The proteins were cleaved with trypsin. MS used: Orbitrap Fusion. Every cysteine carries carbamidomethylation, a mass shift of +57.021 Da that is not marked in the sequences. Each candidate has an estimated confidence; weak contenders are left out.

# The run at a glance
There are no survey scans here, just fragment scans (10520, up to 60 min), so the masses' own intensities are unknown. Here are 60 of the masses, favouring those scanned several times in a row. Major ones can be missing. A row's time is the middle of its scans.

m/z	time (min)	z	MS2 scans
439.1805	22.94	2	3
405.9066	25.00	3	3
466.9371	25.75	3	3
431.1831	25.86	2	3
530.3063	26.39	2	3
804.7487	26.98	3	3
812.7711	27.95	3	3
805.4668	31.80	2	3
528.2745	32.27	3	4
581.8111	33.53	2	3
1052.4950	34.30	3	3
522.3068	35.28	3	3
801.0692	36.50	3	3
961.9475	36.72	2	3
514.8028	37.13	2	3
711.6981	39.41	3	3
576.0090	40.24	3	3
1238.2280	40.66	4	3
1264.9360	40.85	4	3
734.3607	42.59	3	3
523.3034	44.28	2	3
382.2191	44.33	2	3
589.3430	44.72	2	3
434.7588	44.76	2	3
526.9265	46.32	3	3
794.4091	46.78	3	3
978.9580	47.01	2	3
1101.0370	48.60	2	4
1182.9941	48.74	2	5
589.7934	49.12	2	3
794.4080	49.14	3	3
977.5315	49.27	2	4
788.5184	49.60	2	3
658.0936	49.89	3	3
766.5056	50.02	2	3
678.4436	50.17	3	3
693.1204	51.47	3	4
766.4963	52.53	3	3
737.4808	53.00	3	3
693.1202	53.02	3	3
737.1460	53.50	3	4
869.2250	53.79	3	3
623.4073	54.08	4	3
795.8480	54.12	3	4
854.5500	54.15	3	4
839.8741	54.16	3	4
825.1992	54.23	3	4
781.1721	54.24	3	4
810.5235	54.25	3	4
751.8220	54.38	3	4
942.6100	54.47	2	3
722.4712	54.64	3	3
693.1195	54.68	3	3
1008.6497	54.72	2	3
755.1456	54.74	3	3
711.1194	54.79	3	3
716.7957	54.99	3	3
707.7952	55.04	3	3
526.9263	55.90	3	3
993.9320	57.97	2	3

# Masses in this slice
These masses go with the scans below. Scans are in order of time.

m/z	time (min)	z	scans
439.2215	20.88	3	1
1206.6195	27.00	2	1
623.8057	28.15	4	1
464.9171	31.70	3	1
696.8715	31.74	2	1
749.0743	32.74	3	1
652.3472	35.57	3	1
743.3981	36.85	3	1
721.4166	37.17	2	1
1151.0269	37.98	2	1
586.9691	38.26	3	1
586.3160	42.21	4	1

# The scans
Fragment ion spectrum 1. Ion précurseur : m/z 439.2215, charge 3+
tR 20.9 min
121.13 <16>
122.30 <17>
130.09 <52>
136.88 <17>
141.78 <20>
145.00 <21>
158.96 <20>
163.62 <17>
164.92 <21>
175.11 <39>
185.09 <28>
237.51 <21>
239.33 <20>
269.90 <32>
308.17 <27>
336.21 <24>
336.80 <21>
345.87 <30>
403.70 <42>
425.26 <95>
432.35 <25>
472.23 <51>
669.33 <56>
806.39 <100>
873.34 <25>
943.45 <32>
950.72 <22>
Peptide call: TTAVHHEDHLR [probable]
Assigned peaks: 806.39 [y6], 425.26 [y3], 669.33 [y5], 472.23 [y7^2], 403.70 [y6^2], 175.11 [a2], 943.45 [y7], 185.09 [b2-H2O], 308.17 [internal AVH]

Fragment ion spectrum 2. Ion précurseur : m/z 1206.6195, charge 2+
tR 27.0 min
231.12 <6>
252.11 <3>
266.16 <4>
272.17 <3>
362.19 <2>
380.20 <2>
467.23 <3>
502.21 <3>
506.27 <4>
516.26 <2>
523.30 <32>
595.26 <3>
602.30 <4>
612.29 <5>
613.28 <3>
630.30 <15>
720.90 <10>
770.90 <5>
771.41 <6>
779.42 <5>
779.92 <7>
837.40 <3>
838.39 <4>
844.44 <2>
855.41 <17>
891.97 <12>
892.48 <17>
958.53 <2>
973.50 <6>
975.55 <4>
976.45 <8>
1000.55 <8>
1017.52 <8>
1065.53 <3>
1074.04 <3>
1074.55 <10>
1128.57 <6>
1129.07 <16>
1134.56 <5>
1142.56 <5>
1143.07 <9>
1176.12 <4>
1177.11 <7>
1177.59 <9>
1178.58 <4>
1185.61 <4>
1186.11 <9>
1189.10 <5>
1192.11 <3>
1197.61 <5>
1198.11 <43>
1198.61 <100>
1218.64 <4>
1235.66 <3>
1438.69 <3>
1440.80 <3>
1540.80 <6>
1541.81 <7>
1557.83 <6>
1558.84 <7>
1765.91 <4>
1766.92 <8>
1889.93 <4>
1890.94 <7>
Peptide call: KHNSYPQPPQPYPAQRPPGPR [confident]
Assigned peaks: 1198.61 [precursor-NH3^2 iso1], 1198.11 [precursor-NH3^2], 523.30 [y5], 855.41 [b7], 892.48 [y16^2 iso1], 630.30 [b5], 891.97 [y16^2], 1143.07 [y20^2 iso1], 1766.92 [y16-NH3 iso1], 1541.81 [y14-NH3 iso1], 779.92 [y14^2 iso1], 1558.84 [y14 iso1], 1890.94 [b16 iso1], 1540.80 [y14-NH3], 1557.83 [y14], 771.41 [y14-NH3^2 iso1], 973.50 [y17^2], 779.42 [y14^2], 1142.56 [y20^2], 612.29 [b5-H2O], 1197.61 [precursor-H2O^2], 770.90 [y14-NH3^2], 266.16 [b2], 838.39 [b7-NH3], 1889.93 [b16], 1765.91 [y16-NH3], 1218.64 [y11-NH3], 602.30 [a5], 975.55 [y9], 506.27 [y5-NH3], 613.28 [b5-NH3], 252.11 [internal HN], 1065.53 [y19-NH3^2], 1074.04 [y19^2], 1235.66 [y11], 467.23 [b4], 272.17 [y2], 837.40 [b7-H2O], 502.21 [internal HNSY], 380.20 [b3], 958.53 [y9-NH3], 362.19 [b3-H2O]

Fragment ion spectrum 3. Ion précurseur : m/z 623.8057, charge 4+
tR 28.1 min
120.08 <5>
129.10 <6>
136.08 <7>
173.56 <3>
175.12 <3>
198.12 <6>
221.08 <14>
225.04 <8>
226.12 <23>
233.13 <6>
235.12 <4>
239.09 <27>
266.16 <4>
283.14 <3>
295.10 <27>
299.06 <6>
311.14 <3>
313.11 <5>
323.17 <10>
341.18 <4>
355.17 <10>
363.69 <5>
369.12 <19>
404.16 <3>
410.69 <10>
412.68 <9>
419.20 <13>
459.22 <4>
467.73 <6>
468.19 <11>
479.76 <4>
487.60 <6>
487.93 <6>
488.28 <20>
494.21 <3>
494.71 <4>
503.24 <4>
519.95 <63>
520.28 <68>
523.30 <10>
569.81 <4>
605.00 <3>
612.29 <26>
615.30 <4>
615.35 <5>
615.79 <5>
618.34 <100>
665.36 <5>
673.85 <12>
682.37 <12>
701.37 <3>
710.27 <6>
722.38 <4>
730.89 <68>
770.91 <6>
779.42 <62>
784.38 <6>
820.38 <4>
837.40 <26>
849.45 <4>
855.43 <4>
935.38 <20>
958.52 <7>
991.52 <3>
Compared with scan 2, this peptide measures about 79.97 Da heavier. Shared peaks include scan 2's b2, y5 and y14^2. Moved by the same mass: scan 2's b5 to 710.27, b7 to 935.38.
Peptide call: KHNS[Phospho]YPQPPQPYPAQRPPGPR [probable]
Assigned peaks: 618.34 [y11^2], 520.28 [y14^3 iso1], 730.89 [y13^2], 519.95 [y14^3], 779.42 [y14^2], 612.29 [b5-H3PO4], 837.40 [b7-H3PO4], 226.12 [internal PQ], 488.28 [y9^2], 935.38 [b7], 419.20 [b7-H3PO4^2], 673.85 [y12-NH3^2], 682.37 [y12^2], 468.19 [b7^2], 355.17 [b6-H3PO4^2], 523.30 [y5], 323.17 [internal PQP], 136.08 [imm(Y)], 958.52 [y9-NH3], 487.93 [y13^3 iso1], 770.91 [y14-NH3^2], 487.60 [y13^3], 467.73 [b8-H3PO4^2], 198.12 [internal PQ-CO], 710.27 [b5], 569.81 [y10^2], 479.76 [y9-NH3^2], 722.38 [y13-NH3^2], 266.16 [b2], 175.12 [y1], 404.16 [b6^2]

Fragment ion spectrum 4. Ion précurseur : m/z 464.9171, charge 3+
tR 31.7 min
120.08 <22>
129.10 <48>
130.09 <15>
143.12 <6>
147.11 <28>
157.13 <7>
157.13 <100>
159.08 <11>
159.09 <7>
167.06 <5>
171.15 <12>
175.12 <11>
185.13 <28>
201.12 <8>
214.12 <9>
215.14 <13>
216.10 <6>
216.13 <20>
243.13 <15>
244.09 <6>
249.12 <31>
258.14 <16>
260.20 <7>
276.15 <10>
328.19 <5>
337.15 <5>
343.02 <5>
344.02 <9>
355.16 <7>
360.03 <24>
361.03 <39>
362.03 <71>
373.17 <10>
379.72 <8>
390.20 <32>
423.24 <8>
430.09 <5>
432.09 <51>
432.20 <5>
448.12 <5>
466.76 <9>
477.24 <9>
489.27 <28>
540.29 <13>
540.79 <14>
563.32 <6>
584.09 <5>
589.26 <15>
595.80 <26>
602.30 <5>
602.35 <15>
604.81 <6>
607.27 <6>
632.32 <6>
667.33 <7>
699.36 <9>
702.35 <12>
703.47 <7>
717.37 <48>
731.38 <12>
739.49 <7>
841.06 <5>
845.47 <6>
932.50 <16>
Peptide call: ALEFSKDIVNEK [confident]
Assigned peaks: 157.13 [a2], 717.37 [y6], 129.10 [y1-H2O], 390.20 [y3], 147.11 [y1], 185.13 [b2], 489.27 [y4], 595.80 [y10-H2O^2], 120.08 [imm(F)], 216.13 [internal SK], 258.14 [y2-H2O], 932.50 [y8], 130.09 [y1-NH3], 602.35 [y5], 243.13 [internal LE], 540.79 [y9^2 iso1], 215.14 [internal LE-CO], 540.29 [y9^2], 373.17 [y3-NH3], 276.15 [y2], 214.12 [internal VN], 466.76 [y8^2], 699.36 [y6-H2O], 423.24 [y7^2], 845.47 [y7], 216.10 [internal NE-CO], 244.09 [internal NE], 604.81 [y10^2], 328.19 [internal DIV]

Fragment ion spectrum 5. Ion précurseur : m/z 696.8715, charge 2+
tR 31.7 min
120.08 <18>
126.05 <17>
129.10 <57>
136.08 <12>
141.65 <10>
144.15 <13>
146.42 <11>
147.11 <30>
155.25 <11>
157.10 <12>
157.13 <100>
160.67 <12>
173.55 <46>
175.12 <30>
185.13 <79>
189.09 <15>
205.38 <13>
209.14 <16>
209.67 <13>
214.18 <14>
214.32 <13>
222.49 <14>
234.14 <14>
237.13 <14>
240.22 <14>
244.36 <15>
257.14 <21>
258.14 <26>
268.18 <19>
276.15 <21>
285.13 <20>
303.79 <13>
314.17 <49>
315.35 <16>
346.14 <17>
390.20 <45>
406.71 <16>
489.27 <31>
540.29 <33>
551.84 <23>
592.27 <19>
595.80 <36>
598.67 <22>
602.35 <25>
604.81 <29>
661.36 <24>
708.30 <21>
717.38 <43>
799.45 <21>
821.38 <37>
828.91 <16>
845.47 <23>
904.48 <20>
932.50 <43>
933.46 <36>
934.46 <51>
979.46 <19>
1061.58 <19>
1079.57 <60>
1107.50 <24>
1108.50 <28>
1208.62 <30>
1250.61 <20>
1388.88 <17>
The same neutral mass as scan 4, at another charge and at about the same time. The peaks in common include that scan's y3, y4, y5, y6, y7, y8, y9^2 and y10^2.
Peptide call: ALEFSKDIVNEK [confident]
Assigned peaks: 157.13 [a2], 185.13 [b2], 1079.57 [y9], 129.10 [y1-H2O], 314.17 [b3], 390.20 [y3], 932.50 [y8], 717.38 [y6], 595.80 [y10-H2O^2], 540.29 [y9^2], 489.27 [y4], 1208.62 [y10], 147.11 [y1], 604.81 [y10^2], 258.14 [y2-H2O], 602.35 [y5], 661.36 [y11^2], 845.47 [y7], 276.15 [y2], 904.48 [b8], 120.08 [imm(F)]

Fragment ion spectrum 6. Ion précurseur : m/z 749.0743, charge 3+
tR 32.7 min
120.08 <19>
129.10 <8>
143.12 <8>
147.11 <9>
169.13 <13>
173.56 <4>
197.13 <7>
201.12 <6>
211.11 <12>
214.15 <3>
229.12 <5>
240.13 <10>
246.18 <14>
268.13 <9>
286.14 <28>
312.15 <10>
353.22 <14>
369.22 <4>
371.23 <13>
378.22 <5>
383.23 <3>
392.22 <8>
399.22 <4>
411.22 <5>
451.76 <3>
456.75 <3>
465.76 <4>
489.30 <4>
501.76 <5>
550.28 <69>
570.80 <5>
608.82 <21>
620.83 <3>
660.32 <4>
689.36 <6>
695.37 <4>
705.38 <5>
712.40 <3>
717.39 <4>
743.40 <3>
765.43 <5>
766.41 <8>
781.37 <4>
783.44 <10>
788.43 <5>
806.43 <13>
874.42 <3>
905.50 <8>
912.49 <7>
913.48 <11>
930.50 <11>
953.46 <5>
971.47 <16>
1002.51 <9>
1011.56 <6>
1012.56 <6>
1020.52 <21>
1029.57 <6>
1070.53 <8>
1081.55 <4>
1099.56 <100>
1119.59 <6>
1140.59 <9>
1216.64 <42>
Peptide call: QLKENVAFVPVDVTSEKDVK [confident]
Assigned peaks: 1216.64 [y11], 1020.52 [y9], 608.82 [y11^2], 120.08 [imm(F)], 246.18 [y2], 353.22 [b3-NH3], 169.13 [internal VP-CO], 806.43 [y7], 371.23 [internal LKE], 913.48 [b8-NH3], 930.50 [b8], 312.15 [internal PVD], 783.44 [b7], 1002.51 [y9-H2O], 147.11 [y1], 129.10 [y1-H2O], 905.50 [y8], 392.22 [b7^2], 766.41 [b7-NH3], 197.13 [internal VP], 912.49 [b8-H2O], 201.12 [internal VT], 1012.56 [b9-H2O iso1], 1119.59 [y10], 1029.57 [b9], 1011.56 [b9-H2O], 705.38 [y6], 501.76 [y9-H2O^2], 765.43 [b7-H2O], 411.22 [internal VPVD], 695.37 [b6-NH3], 489.30 [y4], 465.76 [b8^2], 456.75 [b8-H2O^2], 743.40 [precursor-NH3^3], 712.40 [b6], 214.15 [a2]

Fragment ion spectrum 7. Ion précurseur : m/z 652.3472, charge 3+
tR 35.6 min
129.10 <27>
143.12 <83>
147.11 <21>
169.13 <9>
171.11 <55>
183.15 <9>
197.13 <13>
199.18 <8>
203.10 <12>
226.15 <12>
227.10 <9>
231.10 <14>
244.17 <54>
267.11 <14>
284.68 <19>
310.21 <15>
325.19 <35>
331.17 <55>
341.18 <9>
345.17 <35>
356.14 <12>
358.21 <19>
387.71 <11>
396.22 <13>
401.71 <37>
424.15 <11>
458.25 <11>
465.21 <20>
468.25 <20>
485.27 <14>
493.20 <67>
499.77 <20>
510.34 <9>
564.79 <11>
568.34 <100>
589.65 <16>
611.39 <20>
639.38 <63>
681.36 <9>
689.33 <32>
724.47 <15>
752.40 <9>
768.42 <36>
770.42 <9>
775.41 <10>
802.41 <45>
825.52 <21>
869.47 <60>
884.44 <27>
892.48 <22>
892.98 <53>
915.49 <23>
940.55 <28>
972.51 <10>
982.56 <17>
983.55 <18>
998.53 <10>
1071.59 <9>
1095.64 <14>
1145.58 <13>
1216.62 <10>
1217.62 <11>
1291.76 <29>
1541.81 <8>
Peptide call: KLENPTSNMDTLTHLLK [probable]
Assigned peaks: 940.55 [y8], 129.10 [y1-H2O], 884.44 [b8], 825.52 [y7], 147.11 [y1], 611.39 [y5], 468.25 [b4-NH3], 724.47 [y6], 485.27 [b4], 752.40 [b7-H2O], 1071.59 [y9], 510.34 [y4]
Looks chimeric with: VAPEEHPVLLTEAPLNPK, 3+, precursor 652.03. Ions: 171.11 [b2], 244.17 [y2], 358.21 [y3], 568.34 [y5], 639.38 [y6], 768.42 [y7], 869.47 [y8], 972.51 [b9], 982.56 [y9], 1095.64 [y10], 1291.76 [y12]

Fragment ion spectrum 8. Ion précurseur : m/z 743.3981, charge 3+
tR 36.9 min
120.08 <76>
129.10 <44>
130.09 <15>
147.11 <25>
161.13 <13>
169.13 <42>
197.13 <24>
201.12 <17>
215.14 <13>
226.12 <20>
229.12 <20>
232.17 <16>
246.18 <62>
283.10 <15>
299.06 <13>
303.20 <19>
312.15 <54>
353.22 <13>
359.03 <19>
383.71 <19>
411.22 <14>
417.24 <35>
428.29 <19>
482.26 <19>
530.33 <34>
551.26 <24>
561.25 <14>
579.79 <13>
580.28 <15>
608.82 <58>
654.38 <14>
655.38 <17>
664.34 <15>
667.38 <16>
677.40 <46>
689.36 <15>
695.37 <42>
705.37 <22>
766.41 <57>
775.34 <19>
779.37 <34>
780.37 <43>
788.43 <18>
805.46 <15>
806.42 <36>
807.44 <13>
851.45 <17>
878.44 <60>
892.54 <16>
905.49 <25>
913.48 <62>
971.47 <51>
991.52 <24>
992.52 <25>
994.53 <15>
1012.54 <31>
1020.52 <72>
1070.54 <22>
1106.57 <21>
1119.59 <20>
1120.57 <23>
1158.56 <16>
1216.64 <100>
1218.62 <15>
Compared with scan 6, this peptide measures about 17.03 Da lighter. The peaks in common include scan 6's y2, y6, y7, y8, y9, y10, y11 and y11^2. Moved by the same mass, divided by the ion's charge: that scan's b6 to 695.37, b7 to 766.41, b7^2 to 383.71, b8 to 913.48, b9 to 1012.54.
Peptide call: [Gln->pyro-Glu]-QLKENVAFVPVDVTSEKDVK [confident]
Assigned peaks: 1216.64 [y11], 120.08 [imm(F)], 1020.52 [y9], 246.18 [y2], 913.48 [b8], 608.82 [y11^2], 766.41 [b7], 312.15 [internal PVD], 129.10 [y1-H2O], 695.37 [b6], 806.42 [y7], 1012.54 [b9], 147.11 [y1], 905.49 [y8], 197.13 [a2], 705.37 [y6], 1119.59 [y10], 383.71 [b7^2], 482.26 [b4], 201.12 [internal VT], 667.38 [a6], 994.53 [b9-H2O], 130.09 [y1-NH3], 411.22 [internal VPVD], 353.22 [b3]

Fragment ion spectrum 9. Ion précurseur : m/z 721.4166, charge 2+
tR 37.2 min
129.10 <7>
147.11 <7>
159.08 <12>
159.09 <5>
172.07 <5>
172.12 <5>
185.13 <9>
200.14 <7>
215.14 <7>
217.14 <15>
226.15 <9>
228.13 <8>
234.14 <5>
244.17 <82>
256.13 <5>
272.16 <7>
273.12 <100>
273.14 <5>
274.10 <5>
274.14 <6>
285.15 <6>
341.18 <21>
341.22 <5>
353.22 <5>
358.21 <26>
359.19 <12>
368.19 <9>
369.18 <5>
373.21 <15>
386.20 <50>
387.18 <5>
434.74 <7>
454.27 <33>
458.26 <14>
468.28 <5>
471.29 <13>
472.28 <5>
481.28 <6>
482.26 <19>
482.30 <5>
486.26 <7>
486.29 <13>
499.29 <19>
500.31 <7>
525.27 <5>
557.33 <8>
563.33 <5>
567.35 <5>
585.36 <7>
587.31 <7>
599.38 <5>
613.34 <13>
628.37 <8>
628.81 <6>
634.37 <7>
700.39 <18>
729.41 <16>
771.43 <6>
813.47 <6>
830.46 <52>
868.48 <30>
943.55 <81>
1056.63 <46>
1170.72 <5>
Peptide call: TGNLIITTAVVDPK [confident]
Assigned peaks: 273.12 [b3], 244.17 [y2], 943.55 [y9], 830.46 [y8], 386.20 [b4], 1056.63 [y10], 868.48 [b9-NH3], 358.21 [a4], 341.18 [y3-H2O], 482.26 [b5-NH3], 499.29 [b5], 729.41 [y7], 373.21 [internal TTAV], 458.26 [y4], 471.29 [a5], 359.19 [y3], 159.08 [b2], 368.19 [b4-H2O], 226.15 [y2-H2O], 628.37 [y6], 228.13 [internal NL], 557.33 [y5], 147.11 [y1], 272.16 [internal TAV], 585.36 [y11^2], 129.10 [y1-H2O], 200.14 [internal NL-CO], 215.14 [internal IT], 285.15 [internal GNL], 481.28 [b5-H2O], 274.14 [internal TTA], 256.13 [internal TTA-H2O], 369.18 [b4-NH3], 341.22 [internal NLI], 472.28 [y9^2], 172.07 [internal GN]

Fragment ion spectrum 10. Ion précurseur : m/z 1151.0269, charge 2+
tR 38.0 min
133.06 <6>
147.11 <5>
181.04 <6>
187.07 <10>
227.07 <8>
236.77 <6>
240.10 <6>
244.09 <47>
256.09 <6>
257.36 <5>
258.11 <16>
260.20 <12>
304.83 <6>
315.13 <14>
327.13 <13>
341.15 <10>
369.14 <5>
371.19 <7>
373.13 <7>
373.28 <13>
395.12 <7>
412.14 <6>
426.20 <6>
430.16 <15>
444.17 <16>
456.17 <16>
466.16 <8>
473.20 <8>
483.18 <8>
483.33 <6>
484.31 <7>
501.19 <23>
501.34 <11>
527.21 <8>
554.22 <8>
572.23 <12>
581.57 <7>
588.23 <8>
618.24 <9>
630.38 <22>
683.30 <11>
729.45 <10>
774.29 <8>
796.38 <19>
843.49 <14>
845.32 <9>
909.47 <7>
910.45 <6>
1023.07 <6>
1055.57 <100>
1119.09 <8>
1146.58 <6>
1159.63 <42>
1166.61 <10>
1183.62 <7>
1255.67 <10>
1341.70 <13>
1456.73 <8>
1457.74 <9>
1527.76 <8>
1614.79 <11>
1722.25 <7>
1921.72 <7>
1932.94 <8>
Peptide call: DQADAADSADSAQPDNVEQLIK [confident]
Assigned peaks: 1055.57 [y9], 244.09 [b2], 501.19 [b5], 630.38 [y5], 258.11 [internal EQ], 430.16 [b4], 315.13 [b3], 843.49 [y7], 373.28 [y3], 327.13 [internal PDN], 1341.70 [y12], 572.23 [b6], 260.20 [y2], 1614.79 [y15], 501.34 [y4], 683.30 [internal PDNVEQ], 1166.61 [y10-NH3], 341.15 [internal QPD], 187.07 [internal AD], 729.45 [y6], 845.32 [b9], 1457.74 [y13 iso1], 473.20 [a5], 554.22 [b6-H2O], 774.29 [b8], 1456.73 [y13], 1527.76 [y14], 483.18 [b5-H2O], 227.07 [b2-NH3], 371.19 [internal EQL], 1183.62 [y10], 373.13 [internal DAAD], 484.31 [y4-NH3], 483.33 [y4-H2O], 426.20 [internal PDNV], 240.10 [internal EQ-H2O], 412.14 [b4-H2O], 147.11 [y1]

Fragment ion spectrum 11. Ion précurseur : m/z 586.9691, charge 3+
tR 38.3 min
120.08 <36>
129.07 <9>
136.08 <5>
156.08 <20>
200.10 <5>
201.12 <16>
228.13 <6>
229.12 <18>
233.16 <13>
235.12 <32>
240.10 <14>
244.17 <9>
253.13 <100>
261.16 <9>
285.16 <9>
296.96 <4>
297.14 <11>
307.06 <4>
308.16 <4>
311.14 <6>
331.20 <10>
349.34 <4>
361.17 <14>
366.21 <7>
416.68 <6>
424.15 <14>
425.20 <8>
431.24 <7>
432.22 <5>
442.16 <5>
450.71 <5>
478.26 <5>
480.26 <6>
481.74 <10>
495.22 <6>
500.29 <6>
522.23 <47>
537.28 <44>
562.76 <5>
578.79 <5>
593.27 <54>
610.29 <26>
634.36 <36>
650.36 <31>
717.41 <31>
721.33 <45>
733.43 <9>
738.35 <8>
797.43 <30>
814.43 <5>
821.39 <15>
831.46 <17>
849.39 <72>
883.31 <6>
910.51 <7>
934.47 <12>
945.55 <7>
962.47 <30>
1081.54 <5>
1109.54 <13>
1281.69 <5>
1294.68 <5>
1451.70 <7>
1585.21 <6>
Peptide call: no peptide assigned

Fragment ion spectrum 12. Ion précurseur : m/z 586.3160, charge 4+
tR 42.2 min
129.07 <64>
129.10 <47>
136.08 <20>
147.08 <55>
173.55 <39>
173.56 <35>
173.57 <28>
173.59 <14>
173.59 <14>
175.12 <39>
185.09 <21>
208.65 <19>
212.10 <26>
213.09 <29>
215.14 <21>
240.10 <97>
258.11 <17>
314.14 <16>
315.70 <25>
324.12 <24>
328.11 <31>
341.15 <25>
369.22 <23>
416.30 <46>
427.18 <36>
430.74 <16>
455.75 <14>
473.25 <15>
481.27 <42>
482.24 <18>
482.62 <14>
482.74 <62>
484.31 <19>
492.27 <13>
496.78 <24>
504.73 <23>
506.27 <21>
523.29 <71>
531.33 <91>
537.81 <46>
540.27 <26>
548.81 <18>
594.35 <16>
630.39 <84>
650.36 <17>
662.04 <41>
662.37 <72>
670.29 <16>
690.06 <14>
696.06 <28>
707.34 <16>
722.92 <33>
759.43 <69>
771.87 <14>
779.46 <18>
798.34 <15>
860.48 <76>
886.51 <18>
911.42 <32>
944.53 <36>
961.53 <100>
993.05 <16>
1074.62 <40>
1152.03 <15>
Peptide call: EQTPDDVIKEILTTEVDLKR [confident]
Assigned peaks: 961.53 [y8], 240.10 [b2-H2O], 531.33 [y4], 630.39 [y5], 860.48 [y7], 662.37 [y17^3 iso1], 759.43 [y6], 537.81 [y9^2], 416.30 [y3], 481.27 [y8^2], 662.04 [y17^3], 1074.62 [y9], 175.12 [y1], 427.18 [internal PDDV], 722.92 [y12^2], 328.11 [internal PDD], 213.09 [internal PD], 540.27 [internal PDDVI], 315.70 [y5^2], 341.15 [b3-H2O], 496.78 [y17^4], 215.14 [internal LT], 185.09 [internal PD-CO], 208.65 [y3^2], 484.31 [internal IKEI], 886.51 [y15^2], 779.46 [y13^2], 258.11 [b2], 650.36 [y11-NH3^2], 314.14 [internal TPD], 430.74 [y7^2], 594.35 [y10^2]

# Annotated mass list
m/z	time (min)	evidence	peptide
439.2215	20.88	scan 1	TTAVHHEDHLR
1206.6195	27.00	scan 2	KHNSYPQPPQPYPAQRPPGPR
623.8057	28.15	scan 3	KHNS[Phospho]YPQPPQPYPAQRPPGPR
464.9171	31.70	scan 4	ALEFSKDIVNEK
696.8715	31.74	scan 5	ALEFSKDIVNEK
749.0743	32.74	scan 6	QLKENVAFVPVDVTSEKDVK
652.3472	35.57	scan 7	KLENPTSNMDTLTHLLK
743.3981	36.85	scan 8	[Gln->pyro-Glu]-QLKENVAFVPVDVTSEKDVK
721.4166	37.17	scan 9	TGNLIITTAVVDPK
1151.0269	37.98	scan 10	DQADAADSADSAQPDNVEQLIK
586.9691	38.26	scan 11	unlabelled
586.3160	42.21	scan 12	EQTPDDVIKEILTTEVDLKR